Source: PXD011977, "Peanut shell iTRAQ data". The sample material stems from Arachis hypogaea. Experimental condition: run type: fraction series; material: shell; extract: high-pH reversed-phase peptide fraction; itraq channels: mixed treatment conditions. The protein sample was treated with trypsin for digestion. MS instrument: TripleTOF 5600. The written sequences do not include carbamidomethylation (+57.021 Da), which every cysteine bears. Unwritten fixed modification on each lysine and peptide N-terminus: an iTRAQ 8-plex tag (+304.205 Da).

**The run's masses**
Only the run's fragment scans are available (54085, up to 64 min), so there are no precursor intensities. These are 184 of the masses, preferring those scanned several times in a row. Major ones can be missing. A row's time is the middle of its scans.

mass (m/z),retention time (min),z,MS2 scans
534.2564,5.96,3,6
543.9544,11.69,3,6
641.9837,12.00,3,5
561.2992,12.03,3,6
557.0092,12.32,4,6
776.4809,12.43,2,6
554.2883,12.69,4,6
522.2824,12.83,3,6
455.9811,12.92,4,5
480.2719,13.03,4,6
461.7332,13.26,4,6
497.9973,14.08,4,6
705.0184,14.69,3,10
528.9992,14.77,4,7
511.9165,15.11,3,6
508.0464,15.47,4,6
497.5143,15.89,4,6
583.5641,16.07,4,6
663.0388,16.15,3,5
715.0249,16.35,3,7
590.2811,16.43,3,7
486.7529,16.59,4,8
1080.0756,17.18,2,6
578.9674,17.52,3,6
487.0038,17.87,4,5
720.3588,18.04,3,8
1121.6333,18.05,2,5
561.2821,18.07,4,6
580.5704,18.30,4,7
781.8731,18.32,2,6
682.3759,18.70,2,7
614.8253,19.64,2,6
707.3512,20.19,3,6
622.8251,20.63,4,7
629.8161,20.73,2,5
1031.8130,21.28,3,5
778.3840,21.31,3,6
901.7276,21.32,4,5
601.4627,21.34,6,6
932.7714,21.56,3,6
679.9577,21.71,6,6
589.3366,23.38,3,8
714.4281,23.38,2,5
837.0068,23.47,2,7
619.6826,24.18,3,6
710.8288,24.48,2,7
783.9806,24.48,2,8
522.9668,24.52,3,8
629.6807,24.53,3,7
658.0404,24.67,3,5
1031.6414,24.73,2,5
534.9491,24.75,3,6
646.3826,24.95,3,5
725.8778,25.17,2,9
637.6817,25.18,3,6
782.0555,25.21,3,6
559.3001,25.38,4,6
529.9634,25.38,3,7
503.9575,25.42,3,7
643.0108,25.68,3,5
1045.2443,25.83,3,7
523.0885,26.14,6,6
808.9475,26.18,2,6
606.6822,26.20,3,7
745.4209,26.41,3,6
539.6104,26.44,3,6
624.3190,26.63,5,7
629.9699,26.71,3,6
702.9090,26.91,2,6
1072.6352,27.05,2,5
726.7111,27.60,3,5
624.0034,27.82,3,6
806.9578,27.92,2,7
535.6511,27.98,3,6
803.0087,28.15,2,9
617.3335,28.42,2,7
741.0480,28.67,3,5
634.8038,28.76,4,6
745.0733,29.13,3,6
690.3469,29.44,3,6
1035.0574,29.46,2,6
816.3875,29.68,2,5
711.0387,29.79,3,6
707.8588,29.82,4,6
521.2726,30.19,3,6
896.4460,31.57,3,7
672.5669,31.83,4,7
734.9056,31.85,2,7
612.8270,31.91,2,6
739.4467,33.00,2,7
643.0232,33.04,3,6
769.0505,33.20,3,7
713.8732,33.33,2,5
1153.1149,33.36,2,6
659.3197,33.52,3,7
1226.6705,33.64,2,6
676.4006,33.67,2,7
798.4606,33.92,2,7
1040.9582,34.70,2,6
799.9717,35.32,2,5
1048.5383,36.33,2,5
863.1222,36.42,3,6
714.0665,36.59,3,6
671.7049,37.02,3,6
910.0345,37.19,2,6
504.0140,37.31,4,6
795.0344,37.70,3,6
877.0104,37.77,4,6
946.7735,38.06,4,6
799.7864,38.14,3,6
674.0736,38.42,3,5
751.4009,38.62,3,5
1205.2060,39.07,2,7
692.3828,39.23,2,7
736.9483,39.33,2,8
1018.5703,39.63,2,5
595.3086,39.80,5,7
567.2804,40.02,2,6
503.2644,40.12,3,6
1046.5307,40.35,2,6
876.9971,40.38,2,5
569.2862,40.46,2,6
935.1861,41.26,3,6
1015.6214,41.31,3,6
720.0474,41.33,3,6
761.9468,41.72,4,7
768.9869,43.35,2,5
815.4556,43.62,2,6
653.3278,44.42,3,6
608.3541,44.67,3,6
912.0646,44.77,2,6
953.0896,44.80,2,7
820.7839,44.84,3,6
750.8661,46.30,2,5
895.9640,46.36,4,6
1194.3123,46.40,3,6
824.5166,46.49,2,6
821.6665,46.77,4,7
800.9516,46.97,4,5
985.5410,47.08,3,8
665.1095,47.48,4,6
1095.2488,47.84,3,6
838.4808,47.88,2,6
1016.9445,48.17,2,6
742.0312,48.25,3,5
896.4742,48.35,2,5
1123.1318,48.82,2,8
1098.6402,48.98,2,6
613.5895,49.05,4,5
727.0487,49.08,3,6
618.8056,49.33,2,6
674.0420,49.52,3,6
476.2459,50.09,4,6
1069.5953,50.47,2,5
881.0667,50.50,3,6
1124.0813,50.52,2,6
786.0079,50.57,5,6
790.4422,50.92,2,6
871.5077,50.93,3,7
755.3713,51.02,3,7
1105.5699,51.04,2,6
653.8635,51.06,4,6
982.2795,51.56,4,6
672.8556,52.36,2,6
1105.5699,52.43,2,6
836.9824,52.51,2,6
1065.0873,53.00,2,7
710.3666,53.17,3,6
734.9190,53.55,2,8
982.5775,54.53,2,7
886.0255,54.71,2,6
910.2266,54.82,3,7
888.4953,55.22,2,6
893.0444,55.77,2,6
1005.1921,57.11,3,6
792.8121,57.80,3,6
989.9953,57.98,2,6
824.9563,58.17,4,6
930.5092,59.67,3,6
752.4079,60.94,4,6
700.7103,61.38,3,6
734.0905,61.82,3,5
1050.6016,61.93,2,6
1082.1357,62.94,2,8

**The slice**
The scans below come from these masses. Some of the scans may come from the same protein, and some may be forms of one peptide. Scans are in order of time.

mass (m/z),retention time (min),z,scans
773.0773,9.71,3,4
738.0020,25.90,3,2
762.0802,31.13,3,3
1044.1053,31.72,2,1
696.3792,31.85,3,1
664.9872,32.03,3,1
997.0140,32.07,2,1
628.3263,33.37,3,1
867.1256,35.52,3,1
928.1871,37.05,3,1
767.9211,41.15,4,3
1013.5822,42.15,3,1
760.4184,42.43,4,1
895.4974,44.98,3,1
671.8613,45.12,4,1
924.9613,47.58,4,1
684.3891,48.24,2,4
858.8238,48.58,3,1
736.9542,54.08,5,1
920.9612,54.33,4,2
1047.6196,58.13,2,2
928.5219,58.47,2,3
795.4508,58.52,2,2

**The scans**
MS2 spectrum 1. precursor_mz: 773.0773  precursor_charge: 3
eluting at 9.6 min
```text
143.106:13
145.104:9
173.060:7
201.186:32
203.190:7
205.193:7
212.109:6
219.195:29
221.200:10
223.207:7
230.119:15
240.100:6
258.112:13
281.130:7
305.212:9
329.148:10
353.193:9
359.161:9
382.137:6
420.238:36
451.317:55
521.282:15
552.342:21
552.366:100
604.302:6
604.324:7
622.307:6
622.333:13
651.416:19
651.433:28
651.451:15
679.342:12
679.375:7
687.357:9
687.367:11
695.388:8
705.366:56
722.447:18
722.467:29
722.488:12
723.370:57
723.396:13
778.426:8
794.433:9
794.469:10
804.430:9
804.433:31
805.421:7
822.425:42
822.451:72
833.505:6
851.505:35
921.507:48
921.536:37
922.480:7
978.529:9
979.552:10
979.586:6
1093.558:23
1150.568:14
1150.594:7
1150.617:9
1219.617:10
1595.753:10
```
Peak labels:
451.317 y1
552.366 y2
651.433 y3
722.467 y4
851.505 y5
979.586 y6
420.238 b1
521.282 b2
622.333 b3
723.370 b4
822.451 b5
921.507 b6
978.529 b7
1093.558 b8
1150.594 b9
1595.753 b13
833.505 y5-H2O
1150.617 y8-NH3
604.324 b3-H2O
705.366 b4-H2O
804.433 b5-H2O
1219.617 b10-H2O
695.388 a4
305.212 tag ion
Putative peptide: DTTTVVGDGSTQEAVTK 0.99
From: a variant or close relative of RuBisCO large subunit-binding protein subunit beta (Ahy_A07g036958, A0A445CHG7)

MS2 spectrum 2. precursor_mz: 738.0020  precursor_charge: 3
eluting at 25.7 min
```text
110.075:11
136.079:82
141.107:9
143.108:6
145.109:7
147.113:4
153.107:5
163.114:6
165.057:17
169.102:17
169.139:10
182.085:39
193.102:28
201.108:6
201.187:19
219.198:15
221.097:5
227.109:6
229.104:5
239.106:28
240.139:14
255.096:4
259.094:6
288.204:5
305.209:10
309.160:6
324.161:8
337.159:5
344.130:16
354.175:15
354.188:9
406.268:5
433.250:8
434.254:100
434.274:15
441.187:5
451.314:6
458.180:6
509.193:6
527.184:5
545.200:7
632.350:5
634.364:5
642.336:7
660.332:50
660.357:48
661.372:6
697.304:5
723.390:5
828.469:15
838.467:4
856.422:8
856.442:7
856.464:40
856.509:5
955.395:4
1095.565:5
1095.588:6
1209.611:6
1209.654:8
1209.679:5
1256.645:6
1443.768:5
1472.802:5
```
Peak labels:
239.106 y2
434.254 b1
660.357 b3
856.464 b5
1095.588 b8
1209.654 b9
642.336 b3-H2O
838.467 b5-H2O
406.268 a1
632.350 a3
344.130 int PMD
545.200 int PMDNS
Putative peptide: EPEPVPAANPMDNSGYGY 0.90
From: RuBisCO large subunit-binding protein subunit beta (Ahy_A07g036958, A0A445CHG7)

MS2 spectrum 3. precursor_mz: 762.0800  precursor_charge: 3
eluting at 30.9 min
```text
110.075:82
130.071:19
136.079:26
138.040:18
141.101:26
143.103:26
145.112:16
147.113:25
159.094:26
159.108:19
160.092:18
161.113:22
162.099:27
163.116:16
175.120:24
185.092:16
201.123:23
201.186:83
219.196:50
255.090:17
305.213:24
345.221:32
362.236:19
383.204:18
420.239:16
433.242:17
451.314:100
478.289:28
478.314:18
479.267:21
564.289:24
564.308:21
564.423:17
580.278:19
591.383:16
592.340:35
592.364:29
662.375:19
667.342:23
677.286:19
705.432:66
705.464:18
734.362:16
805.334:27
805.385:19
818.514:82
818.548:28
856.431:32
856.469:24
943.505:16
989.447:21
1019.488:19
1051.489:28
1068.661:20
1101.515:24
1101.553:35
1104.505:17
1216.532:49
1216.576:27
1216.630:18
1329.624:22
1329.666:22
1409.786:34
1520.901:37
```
Peak labels:
175.120 y1
345.221 y3
856.431 y8
1101.553 y11
1216.576 y12
1329.666 y13
479.267 b2
592.364 b3
705.432 b4
818.514 b5
478.289 b6²⁺
1068.661 b7
592.340 b8²⁺
662.375 b10-H2O²⁺
305.213 tag ion
Putative peptide: SSLLLHIDGTSPVAEDIGR 0.90
From: mitochondrial processing peptidase (Ahy_A07g036377, A0A445CG04)

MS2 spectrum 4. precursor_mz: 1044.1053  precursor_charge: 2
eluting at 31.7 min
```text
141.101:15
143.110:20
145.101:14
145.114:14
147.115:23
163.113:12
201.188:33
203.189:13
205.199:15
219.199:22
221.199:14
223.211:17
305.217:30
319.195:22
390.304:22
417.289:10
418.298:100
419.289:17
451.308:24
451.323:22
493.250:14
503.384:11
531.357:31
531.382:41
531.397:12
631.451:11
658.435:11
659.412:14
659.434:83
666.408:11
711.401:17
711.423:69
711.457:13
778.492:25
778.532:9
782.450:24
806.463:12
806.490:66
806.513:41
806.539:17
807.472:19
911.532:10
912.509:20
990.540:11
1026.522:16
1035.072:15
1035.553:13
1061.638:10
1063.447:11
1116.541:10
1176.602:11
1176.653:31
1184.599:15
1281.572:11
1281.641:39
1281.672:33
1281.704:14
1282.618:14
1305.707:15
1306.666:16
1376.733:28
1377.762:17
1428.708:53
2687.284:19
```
Peak labels:
451.323 y1
711.423 y3
911.532 y5
1026.522 y6
1184.599 y8
1281.672 y9
1428.708 y10
418.298 b1
531.382 b2
659.434 b3
806.513 b4
1061.638 b7
1176.653 b8
1305.707 b9
1376.733 b10
390.304 a1
503.384 a2
631.451 a3
1035.072 precursor-H2O²⁺
1035.553 precursor-NH3²⁺
Putative peptide: LLQFPSADEAPYK 0.99
From: 5-oxoprolinase (Ahy_B10g101217, A0A444WYV4)

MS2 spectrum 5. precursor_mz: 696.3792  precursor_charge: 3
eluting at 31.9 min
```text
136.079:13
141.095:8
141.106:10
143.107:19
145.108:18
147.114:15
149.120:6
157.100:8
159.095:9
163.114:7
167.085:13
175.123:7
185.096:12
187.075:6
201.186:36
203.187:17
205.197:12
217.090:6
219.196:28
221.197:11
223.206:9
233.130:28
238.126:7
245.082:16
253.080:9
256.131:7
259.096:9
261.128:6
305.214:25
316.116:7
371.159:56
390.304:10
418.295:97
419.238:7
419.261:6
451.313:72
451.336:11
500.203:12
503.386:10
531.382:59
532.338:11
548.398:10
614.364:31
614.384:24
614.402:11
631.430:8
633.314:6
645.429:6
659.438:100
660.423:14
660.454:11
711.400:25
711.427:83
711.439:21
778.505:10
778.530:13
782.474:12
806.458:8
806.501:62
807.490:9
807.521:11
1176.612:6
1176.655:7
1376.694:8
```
The same neutral mass as scan 4, in a different charge state and at about the same time. Recurring here: scan 4's b1, b2, b3, b4, b8, y1 and y3.
Peak labels:
451.313 y1
614.384 y2
711.439 y3
782.474 y4
418.295 b1
531.382 b2
659.438 b3
806.501 b4
1176.655 b8
390.304 a1
503.386 a2
256.131 int PSA
316.116 int ADE
305.214 tag ion
Putative peptide: LLQFPSADEAPYK 0.99
From: 5-oxoprolinase (Ahy_B10g101217, A0A444WYV4)

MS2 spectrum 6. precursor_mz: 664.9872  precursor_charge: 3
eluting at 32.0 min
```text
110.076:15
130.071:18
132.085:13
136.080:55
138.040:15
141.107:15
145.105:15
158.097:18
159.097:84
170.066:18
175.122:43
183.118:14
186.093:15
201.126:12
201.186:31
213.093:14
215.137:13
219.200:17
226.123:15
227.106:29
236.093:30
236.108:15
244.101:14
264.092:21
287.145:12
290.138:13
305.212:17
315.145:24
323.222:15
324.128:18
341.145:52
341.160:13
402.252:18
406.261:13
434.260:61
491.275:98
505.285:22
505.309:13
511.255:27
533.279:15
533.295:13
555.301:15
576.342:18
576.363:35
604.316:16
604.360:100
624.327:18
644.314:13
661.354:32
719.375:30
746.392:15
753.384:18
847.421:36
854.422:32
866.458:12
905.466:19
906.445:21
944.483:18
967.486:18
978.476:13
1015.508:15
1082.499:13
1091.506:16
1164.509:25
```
Peak labels:
175.122 y1
402.252 y3
533.279 y4
661.354 y5
847.421 y6
978.476 y7
1164.509 y9
434.260 b1
491.275 b2
604.360 b3
944.483 b6
644.314 y5-NH3
406.261 a1
576.363 a3
341.145 int PQD
305.212 tag ion
Putative peptide: EGIPQDAMWQMNLR 0.99
From: C3H1-type domain-containing protein (Ahy_B04g073686, A0A444ZRD5)

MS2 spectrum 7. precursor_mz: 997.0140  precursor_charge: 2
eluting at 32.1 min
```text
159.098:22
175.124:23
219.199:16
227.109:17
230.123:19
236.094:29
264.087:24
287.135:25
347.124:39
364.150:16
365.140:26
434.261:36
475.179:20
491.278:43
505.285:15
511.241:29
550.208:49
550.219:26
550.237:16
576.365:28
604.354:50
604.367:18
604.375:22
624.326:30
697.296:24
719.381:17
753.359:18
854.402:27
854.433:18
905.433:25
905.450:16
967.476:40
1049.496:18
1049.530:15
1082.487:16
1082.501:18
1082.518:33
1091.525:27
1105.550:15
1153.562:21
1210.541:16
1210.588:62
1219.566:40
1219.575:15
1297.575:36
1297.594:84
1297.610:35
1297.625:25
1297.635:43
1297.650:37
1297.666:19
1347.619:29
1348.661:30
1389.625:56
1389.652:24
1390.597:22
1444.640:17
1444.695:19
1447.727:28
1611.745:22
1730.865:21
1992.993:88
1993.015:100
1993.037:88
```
The same neutral mass as scan 6, in a different charge state and at about the same time. Recurring here: scan 6's b1, b2, b3 and y1.
Peak labels:
175.124 y1
1049.496 y8
1389.652 y11
434.261 b1
491.278 b2
604.367 b3
576.365 a3
1993.015 precursor
Putative peptide: EGIPQDAMWQMNLR 0.90
From: C3H1-type domain-containing protein (Ahy_B04g073686, A0A444ZRD5)

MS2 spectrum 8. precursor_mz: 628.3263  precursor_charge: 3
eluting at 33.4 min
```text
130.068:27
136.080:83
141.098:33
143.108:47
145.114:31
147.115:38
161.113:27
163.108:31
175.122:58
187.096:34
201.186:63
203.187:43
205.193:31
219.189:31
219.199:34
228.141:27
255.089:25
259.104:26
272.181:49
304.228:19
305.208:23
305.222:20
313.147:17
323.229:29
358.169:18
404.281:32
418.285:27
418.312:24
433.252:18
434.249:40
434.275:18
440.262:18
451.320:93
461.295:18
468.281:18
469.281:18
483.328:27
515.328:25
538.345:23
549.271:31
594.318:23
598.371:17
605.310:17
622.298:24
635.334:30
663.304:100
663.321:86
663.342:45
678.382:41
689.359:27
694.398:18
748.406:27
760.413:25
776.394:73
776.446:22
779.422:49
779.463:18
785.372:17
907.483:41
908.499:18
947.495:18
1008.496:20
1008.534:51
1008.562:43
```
Peak labels:
515.328 y4
678.382 y5
779.422 y6
907.483 y7
1008.534 y8
434.249 b1
549.271 b2
663.321 b3
776.394 b4
635.334 a3
748.406 a4
305.208 tag ion
Putative peptide: EDNIVTQTYLNLR 0.99
From: 5-oxoprolinase (Ahy_B10g101217, A0A444WYV4)

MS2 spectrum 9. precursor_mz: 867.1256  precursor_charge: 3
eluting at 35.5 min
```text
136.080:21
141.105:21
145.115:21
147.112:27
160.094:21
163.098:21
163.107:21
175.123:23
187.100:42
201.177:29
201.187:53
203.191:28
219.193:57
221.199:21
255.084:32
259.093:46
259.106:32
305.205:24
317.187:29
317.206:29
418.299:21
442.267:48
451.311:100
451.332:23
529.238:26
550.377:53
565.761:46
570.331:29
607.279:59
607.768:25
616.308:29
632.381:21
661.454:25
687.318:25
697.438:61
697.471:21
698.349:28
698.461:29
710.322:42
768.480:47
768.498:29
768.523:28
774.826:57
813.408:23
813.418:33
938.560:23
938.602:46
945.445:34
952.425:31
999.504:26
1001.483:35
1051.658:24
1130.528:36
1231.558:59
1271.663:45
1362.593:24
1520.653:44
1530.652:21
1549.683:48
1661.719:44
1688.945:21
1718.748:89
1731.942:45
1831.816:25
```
Peak labels:
451.311 y1
550.377 y2
697.438 y3
768.498 y4
938.602 y6
1051.658 y7
442.267 b1
570.331 b2
813.418 b4
1001.483 b6
1130.528 b7
565.761 b7²⁺
1231.558 b8
1362.593 b9
710.322 b10²⁺
774.826 b11²⁺
1661.719 b12
1718.748 b13
1831.816 b14
607.279 b8-H2O²⁺
607.768 b8-NH3²⁺
1530.652 b11-H2O
Putative peptide: HQQDMGETMGELGLAFVK 0.99
From: PX domain-containing protein (Ahy_B07g088085, A0A444YDM6)

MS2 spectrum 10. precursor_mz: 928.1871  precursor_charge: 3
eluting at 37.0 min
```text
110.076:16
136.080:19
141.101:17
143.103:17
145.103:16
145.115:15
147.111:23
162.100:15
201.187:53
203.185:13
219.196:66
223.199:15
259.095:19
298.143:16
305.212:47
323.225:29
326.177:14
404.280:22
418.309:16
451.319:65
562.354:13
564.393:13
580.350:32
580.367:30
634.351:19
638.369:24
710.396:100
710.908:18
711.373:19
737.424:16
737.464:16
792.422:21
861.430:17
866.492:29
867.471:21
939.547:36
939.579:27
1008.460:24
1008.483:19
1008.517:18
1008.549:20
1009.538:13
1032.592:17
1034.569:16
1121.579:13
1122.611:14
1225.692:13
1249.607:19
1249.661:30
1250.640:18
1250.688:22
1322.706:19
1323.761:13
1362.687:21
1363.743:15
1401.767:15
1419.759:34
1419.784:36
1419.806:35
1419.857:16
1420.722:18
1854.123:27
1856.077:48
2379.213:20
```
Peak labels:
939.547 y9
1225.692 y12
1419.806 y14
710.396 y14²⁺
1008.517 b7
1121.579 b8
1249.661 b9
1401.767 y14-H2O
305.212 tag ion
Putative peptide: TVEGTSELQIPPGTQPGDVLVLAR picked at isotope +1 0.20; else TVEGTSELQ[Deamidated]IPPGTQPGDVLVLAR 0.05; else other 0.75
Deamidation and a 13C precursor both add about 1 Da.
From: Chaperone protein DnaJ (Ahy_A07g037400, A0A445CIN8), if the peptide is right

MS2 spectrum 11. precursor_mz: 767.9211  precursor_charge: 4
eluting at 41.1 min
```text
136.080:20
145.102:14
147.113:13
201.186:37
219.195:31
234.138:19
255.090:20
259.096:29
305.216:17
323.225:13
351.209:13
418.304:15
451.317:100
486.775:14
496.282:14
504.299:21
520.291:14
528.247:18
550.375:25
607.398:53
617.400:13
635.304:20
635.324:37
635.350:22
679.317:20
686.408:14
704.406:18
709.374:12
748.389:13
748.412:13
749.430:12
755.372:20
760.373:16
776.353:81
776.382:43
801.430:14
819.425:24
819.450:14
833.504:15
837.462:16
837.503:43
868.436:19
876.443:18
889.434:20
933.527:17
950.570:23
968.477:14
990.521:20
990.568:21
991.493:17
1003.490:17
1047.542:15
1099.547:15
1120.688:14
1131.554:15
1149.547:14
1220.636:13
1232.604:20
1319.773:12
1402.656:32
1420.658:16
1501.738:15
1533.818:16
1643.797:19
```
Peak labels:
451.317 y1
550.375 y2
607.398 y3
837.503 y5
950.570 y6
1120.688 y8
1319.773 y10
520.291 b2
635.324 b3
748.412 b4
819.450 b5
991.493 b7
1149.547 b9
801.430 b5-H2O
1131.554 b9-H2O
1232.604 b10-H2O
1420.658 b12-H2O
Putative peptide: TNDLAGDGTTTSVVLAQGLITEGVK 0.90
From: a variant or close relative of RuBisCO large subunit-binding protein subunit beta (Ahy_A07g036958, A0A445CHG7)

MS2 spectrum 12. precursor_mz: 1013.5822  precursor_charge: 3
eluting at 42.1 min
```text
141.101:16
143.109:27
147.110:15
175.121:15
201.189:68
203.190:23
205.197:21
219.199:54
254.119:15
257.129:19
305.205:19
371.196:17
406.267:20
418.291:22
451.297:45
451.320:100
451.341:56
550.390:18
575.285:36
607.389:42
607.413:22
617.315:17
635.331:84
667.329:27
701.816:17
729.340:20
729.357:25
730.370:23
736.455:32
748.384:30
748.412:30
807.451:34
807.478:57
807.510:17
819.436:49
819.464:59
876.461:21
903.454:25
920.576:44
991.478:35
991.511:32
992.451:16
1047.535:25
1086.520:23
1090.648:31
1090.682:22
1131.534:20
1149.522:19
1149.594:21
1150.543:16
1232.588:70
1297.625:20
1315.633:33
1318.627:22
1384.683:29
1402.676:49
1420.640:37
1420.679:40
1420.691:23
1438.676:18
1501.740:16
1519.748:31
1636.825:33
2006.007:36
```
Peak labels:
451.320 y1
550.390 y2
607.413 y3
736.455 y4
807.478 y5
920.576 y6
1090.682 y8
406.267 b1
635.331 b3
748.412 b4
819.464 b5
876.461 b6
991.511 b7
1438.676 b12
1636.825 b14
2006.007 b18
617.315 b3-H2O
1232.588 b10-H2O
1420.691 b12-H2O
1519.748 b13-H2O
371.196 int IAEG
Putative peptide: TNDLAGDGTTTSVVLAQGLIAEGVK 0.99
From: RuBisCO large subunit-binding protein subunit beta (Ahy_A07g036958, A0A445CHG7)

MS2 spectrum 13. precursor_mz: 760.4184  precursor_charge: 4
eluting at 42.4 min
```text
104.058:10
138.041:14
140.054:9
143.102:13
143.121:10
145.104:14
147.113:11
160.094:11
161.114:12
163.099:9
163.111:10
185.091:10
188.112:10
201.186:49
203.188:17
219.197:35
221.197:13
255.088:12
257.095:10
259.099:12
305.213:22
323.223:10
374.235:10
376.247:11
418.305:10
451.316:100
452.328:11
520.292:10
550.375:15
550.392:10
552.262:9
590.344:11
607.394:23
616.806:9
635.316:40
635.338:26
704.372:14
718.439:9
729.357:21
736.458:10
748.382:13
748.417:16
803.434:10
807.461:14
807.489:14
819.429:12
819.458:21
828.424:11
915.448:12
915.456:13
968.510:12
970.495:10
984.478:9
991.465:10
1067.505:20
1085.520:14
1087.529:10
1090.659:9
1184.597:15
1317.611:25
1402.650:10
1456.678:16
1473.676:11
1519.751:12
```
Same neutral mass as scan 12, at another charge and at about the same time. Recurring here: that scan's b3, b4, b5, y1, y2, y4, y5 and y8.
Peak labels:
451.316 y1
550.392 y2
736.458 y4
807.489 y5
1090.659 y8
635.338 b3
748.417 b4
819.458 b5
718.439 y4-H2O
1519.751 b13-H2O
305.213 tag ion
Putative peptide: TNDLAGDGTTTSVVLAQGLIAEGVK 0.90
From: RuBisCO large subunit-binding protein subunit beta (Ahy_A07g036958, A0A445CHG7)

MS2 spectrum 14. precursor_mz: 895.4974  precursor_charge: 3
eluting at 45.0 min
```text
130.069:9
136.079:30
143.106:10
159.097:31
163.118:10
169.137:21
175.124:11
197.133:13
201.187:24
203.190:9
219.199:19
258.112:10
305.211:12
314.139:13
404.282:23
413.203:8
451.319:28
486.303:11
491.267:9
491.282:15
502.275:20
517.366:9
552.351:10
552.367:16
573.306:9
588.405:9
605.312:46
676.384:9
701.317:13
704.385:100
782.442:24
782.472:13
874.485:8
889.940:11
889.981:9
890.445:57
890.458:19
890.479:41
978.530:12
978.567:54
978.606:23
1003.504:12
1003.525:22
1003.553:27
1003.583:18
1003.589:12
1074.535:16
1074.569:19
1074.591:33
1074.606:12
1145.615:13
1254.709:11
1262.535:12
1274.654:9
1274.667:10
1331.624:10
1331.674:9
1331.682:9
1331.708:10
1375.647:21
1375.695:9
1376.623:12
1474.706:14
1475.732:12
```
Peak labels:
451.319 y1
552.367 y2
782.442 y4
978.567 y6
1254.709 y8
491.282 b2
605.312 b3
704.385 b4
890.458 b5
1003.553 b6
1074.591 b7
1145.615 b8
1274.667 b9
1331.682 b10
305.211 tag ion
Putative peptide: ADNVWLAAEGVYLPVTETK 0.99
From: MIR domain-containing protein (Ahy_A10g048329, A0A445B4X8)

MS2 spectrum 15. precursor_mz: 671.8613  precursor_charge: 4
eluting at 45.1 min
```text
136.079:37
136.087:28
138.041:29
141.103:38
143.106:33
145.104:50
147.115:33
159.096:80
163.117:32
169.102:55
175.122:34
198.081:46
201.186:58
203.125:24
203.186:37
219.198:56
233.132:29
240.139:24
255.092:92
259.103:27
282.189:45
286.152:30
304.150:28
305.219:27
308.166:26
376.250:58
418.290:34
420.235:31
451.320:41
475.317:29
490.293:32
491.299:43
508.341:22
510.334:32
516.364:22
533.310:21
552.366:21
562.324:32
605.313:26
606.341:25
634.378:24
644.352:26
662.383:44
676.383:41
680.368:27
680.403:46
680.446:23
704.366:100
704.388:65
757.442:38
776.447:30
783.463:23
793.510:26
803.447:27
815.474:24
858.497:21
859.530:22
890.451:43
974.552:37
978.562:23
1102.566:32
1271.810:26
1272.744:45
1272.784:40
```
The same neutral mass as scan 14, at another charge and at about the same time. Recurring here: scan 14's b3, b4, b5, y1, y2 and y6.
Peak labels:
451.320 y1
552.366 y2
978.562 y6
376.250 b1
605.313 b3
704.388 b4
890.451 b5
Putative peptide: ADNVWLAAEGVYLPVTETK 0.90
From: MIR domain-containing protein (Ahy_A10g048329, A0A445B4X8)

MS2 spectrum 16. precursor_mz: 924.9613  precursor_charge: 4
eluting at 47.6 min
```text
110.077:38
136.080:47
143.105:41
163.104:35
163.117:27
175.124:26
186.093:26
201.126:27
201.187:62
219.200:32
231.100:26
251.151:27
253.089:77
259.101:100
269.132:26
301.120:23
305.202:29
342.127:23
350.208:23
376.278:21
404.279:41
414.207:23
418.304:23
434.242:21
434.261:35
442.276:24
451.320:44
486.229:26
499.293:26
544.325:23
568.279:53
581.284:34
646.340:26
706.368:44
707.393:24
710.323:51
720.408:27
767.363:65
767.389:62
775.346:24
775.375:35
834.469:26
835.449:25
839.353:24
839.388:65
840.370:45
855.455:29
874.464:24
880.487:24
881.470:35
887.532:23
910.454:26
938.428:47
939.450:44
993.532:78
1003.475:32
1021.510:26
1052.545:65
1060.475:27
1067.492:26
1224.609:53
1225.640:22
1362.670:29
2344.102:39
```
Peak labels:
442.276 y4
1052.545 y9
1224.609 y11
434.261 b1
581.284 b2
710.323 b3
839.388 b4
938.428 b5
1067.492 b6
775.375 b4-CH4SO
Putative peptide: EM[Oxidation]EEVEGQTEEVIFDHLHATAFQYTPLGR 0.90
From: mitochondrial processing peptidase (Ahy_A07g036377, A0A445CG04)

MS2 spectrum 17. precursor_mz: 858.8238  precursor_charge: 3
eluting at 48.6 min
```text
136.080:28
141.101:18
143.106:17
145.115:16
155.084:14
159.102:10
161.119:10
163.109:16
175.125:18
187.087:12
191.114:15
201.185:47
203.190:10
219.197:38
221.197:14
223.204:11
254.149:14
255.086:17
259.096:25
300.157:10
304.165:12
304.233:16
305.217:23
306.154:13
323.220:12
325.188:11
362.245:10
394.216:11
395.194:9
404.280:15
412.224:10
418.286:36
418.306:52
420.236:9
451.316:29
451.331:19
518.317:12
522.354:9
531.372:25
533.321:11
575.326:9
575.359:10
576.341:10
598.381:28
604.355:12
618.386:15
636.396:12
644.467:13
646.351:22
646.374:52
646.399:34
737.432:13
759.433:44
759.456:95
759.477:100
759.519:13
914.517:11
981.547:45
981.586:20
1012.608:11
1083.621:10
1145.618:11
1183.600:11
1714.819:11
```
Peak labels:
451.316 y1
522.354 y2
636.396 y3
737.432 y4
981.586 y6
518.317 b3
646.374 b5
759.456 b6
1012.608 b9
618.386 y3-H2O
Putative peptide: GGVGAIPGVASFYIPFTNAK 0.90
From: Benzyl alcohol O-benzoyltransferase (Ahy_A08g040543, A0A445BZV8)

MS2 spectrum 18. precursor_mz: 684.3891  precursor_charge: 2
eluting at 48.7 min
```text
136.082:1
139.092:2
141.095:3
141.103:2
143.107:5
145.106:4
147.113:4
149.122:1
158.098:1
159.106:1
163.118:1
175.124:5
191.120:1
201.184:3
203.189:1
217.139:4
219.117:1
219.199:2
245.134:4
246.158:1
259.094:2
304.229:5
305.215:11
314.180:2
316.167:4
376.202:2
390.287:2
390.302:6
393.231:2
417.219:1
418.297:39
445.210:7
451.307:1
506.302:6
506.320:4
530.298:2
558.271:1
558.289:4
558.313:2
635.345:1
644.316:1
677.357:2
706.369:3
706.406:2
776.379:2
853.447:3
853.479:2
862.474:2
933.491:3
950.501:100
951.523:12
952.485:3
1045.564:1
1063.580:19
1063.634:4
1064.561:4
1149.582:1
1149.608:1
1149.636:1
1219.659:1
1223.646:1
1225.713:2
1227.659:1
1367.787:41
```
Peak labels:
246.158 y2
393.231 y3
506.302 y4
635.345 y5
706.369 y6
853.447 y7
950.501 y8
418.297 b1
862.474 b5
376.202 y3-NH3
933.491 y8-NH3
390.302 a1
1367.787 precursor
558.289 int PFAEL
Putative peptide: IPFAELFAR 0.98
From: mitochondrial processing peptidase (Ahy_A07g036377, A0A445CG04)

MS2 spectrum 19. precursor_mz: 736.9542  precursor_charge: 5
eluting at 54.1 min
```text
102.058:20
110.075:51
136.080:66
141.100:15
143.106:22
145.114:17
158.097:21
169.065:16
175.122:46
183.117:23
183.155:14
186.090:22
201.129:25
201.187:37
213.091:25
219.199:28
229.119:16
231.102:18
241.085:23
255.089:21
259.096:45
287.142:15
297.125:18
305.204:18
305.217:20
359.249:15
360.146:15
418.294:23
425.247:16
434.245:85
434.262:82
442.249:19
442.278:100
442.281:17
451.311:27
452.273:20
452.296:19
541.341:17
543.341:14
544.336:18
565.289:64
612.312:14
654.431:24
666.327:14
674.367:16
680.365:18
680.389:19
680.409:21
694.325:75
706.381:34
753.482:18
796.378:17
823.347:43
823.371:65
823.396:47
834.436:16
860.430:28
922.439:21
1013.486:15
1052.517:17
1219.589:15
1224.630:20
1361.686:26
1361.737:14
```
Peak labels:
442.278 y4
706.381 y6
834.436 y7
1224.630 y11
1361.686 y12
434.245 b1
565.289 b2
694.325 b3
823.371 b4
922.439 b5
425.247 y4-NH3
666.327 a3
Putative peptide: EMEEVEGQTEEVIFDHLHATAFQYTPLGR 0.90
From: mitochondrial processing peptidase (Ahy_A07g036377, A0A445CG04)

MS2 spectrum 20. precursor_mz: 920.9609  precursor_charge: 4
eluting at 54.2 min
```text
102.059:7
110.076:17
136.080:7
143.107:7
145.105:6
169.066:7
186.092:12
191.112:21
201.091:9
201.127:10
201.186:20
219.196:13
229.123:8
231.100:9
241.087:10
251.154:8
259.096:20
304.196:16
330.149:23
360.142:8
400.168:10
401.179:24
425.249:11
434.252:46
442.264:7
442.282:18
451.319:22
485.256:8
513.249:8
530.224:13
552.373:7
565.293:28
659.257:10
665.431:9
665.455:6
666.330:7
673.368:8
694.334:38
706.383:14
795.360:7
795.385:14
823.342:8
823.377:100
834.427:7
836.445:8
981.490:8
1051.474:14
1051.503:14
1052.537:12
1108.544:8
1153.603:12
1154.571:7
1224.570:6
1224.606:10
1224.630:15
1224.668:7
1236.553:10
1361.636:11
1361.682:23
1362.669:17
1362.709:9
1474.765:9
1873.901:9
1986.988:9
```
The same neutral mass as scan 19, in a different charge state and at about the same time. Shared peaks include that scan's b2, b3, b4, y4, y6, y7, y11 and y12.
Peak labels:
442.282 y4
706.383 y6
834.427 y7
981.490 y8
1052.537 y9
1153.603 y10
1224.630 y11
1361.682 y12
1474.765 y13
1873.901 y16
1986.988 y17
434.252 b1
565.293 b2
694.334 b3
823.377 b4
1051.503 b6
1236.553 b8
425.249 y4-NH3
666.330 a3
795.385 a4
Putative peptide: EMEEVEGQTEEVIFDHLHATAFQYTPLGR 0.99
From: mitochondrial processing peptidase (Ahy_A07g036377, A0A445CG04)

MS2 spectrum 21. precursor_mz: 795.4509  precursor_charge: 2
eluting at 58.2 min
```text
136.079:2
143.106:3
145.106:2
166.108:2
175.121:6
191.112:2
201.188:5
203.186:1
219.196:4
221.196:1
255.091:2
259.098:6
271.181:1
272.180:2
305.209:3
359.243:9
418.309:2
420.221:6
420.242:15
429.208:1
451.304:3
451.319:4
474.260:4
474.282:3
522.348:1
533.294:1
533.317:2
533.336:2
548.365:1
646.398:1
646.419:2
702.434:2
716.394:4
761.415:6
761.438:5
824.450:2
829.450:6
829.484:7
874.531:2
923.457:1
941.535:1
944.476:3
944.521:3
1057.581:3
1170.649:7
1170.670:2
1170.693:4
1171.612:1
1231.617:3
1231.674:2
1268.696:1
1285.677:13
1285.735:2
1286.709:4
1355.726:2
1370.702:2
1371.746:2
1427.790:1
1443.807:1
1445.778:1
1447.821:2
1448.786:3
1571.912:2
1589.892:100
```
Peak labels:
175.121 y1
359.243 y3
474.260 y4
716.394 y6
829.484 y7
944.521 y8
1057.581 y9
1170.670 y10
420.242 b1
533.317 b2
646.398 b3
761.438 b4
874.531 b5
1231.674 b8
271.181 y2-NH3
1285.677 b9-NH3
Putative peptide: DLIN[Deamidated]ILEDAIR 0.99
From: RuBisCO large subunit-binding protein subunit beta (Ahy_A07g036958, A0A445CHG7)

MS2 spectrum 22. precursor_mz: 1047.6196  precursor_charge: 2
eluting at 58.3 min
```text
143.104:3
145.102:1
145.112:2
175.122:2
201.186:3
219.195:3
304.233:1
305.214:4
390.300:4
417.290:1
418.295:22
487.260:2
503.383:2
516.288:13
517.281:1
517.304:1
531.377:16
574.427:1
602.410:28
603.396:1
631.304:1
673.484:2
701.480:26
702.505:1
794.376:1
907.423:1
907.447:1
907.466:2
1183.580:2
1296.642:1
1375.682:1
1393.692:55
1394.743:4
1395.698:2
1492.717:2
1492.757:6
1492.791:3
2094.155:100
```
Peak labels:
175.122 y1
516.288 y4
631.304 y5
794.376 y6
907.466 y7
1183.580 y9
1296.642 y10
1393.692 y11
1492.791 y12
418.295 b1
531.377 b2
602.410 b3
701.480 b4
1375.682 y11-H2O
390.300 a1
503.383 a2
574.427 a3
673.484 a4
305.214 tag ion
Putative peptide: LLAVPLFELYDNVQR 0.99
From: Pre-mRNA cleavage factor Im 25 kDa subunit (Ahy_A09g042478, A0A445BFZ9)

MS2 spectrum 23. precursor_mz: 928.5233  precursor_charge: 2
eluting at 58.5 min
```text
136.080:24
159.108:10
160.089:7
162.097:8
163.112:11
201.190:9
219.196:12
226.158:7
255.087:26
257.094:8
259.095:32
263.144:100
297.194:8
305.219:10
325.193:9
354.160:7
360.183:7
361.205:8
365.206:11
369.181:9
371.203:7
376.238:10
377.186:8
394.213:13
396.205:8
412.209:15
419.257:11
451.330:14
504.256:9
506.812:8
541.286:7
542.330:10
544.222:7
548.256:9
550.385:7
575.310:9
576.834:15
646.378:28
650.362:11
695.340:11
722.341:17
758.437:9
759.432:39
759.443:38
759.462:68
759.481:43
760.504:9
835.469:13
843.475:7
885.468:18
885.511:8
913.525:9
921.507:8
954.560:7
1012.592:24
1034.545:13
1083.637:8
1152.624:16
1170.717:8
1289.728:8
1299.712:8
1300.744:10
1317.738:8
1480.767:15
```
Compared with scan 17, the neutral mass is about 718.42 Da lighter. Shared peaks include scan 17's b5, b6 and b9.
Peak labels:
419.257 b2
646.378 b5
759.462 b6
913.525 b8
1012.592 b9
1083.637 b10
1317.738 b12
Putative peptide: GGVGAIPGVASFYIPF 0.70; else other 0.30
From: Benzyl alcohol O-benzoyltransferase (Ahy_A08g040543, A0A445BZV8), if the peptide is right

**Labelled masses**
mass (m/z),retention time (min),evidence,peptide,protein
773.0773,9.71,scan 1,DTTTVVGDGSTQEAVTK,a variant or close relative of RuBisCO large subunit-binding protein subunit beta (A0A445CHG7)
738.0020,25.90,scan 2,EPEPVPAANPMDNSGYGY,RuBisCO large subunit-binding protein subunit beta (A0A445CHG7)
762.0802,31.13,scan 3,SSLLLHIDGTSPVAEDIGR,mitochondrial processing peptidase (A0A445CG04)
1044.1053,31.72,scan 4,LLQFPSADEAPYK,5-oxoprolinase (A0A444WYV4)
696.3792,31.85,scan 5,LLQFPSADEAPYK,5-oxoprolinase (A0A444WYV4)
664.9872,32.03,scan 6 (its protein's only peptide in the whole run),EGIPQDAMWQMNLR,C3H1-type domain-containing protein (A0A444ZRD5) (rests on one peptide)
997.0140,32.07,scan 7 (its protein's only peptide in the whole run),EGIPQDAMWQMNLR,C3H1-type domain-containing protein (A0A444ZRD5) (rests on one peptide)
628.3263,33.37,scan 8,EDNIVTQTYLNLR,5-oxoprolinase (A0A444WYV4)
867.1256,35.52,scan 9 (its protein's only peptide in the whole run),HQQDMGETMGELGLAFVK,PX domain-containing protein (A0A444YDM6) (rests on one peptide)
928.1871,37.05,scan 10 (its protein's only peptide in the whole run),TVEGTSELQIPPGTQPGDVLVLAR picked at isotope +1 (only a guess),"Chaperone protein DnaJ (A0A445CIN8), if the peptide is right (rests on one peptide)"
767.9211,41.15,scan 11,TNDLAGDGTTTSVVLAQGLITEGVK,a variant or close relative of RuBisCO large subunit-binding protein subunit beta (A0A445CHG7)
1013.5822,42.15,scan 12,TNDLAGDGTTTSVVLAQGLIAEGVK,RuBisCO large subunit-binding protein subunit beta (A0A445CHG7)
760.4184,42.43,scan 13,TNDLAGDGTTTSVVLAQGLIAEGVK,RuBisCO large subunit-binding protein subunit beta (A0A445CHG7)
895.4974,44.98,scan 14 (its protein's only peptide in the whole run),ADNVWLAAEGVYLPVTETK,MIR domain-containing protein (A0A445B4X8) (rests on one peptide)
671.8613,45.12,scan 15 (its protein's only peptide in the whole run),ADNVWLAAEGVYLPVTETK,MIR domain-containing protein (A0A445B4X8) (rests on one peptide)
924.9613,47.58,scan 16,EM[Oxidation]EEVEGQTEEVIFDHLHATAFQYTPLGR,mitochondrial processing peptidase (A0A445CG04)
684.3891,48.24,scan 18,IPFAELFAR,mitochondrial processing peptidase (A0A445CG04)
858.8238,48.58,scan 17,GGVGAIPGVASFYIPFTNAK,Benzyl alcohol O-benzoyltransferase (A0A445BZV8)
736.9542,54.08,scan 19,EMEEVEGQTEEVIFDHLHATAFQYTPLGR,mitochondrial processing peptidase (A0A445CG04)
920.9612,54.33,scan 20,EMEEVEGQTEEVIFDHLHATAFQYTPLGR,mitochondrial processing peptidase (A0A445CG04)
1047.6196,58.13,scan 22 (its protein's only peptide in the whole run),LLAVPLFELYDNVQR,Pre-mRNA cleavage factor Im 25 kDa subunit (A0A445BFZ9) (rests on one peptide)
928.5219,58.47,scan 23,GGVGAIPGVASFYIPF (uncertain),"Benzyl alcohol O-benzoyltransferase (A0A445BZV8), if the peptide is right"
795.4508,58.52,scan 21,DLIN[Deamidated]ILEDAIR,RuBisCO large subunit-binding protein subunit beta (A0A445CHG7)

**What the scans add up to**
- Scans 1, 2, 11, 12, 13 and 21: 5 peptides of RuBisCO large subunit-binding protein subunit beta (Ahy_A07g036958, A0A445CHG7) or of its close relatives.
- Scans 3, 16, 18, 19 and 20: 3 peptides of mitochondrial processing peptidase (Ahy_A07g036377, A0A445CG04). These scans cover residues 220-248, 447-465 and 474-482 of its 530 residues.
- Scans 4, 5 and 8: 2 peptides of 5-oxoprolinase (Ahy_B10g101217, A0A444WYV4). These scans cover residues 578-590 and 903-915 of its 1271 residues.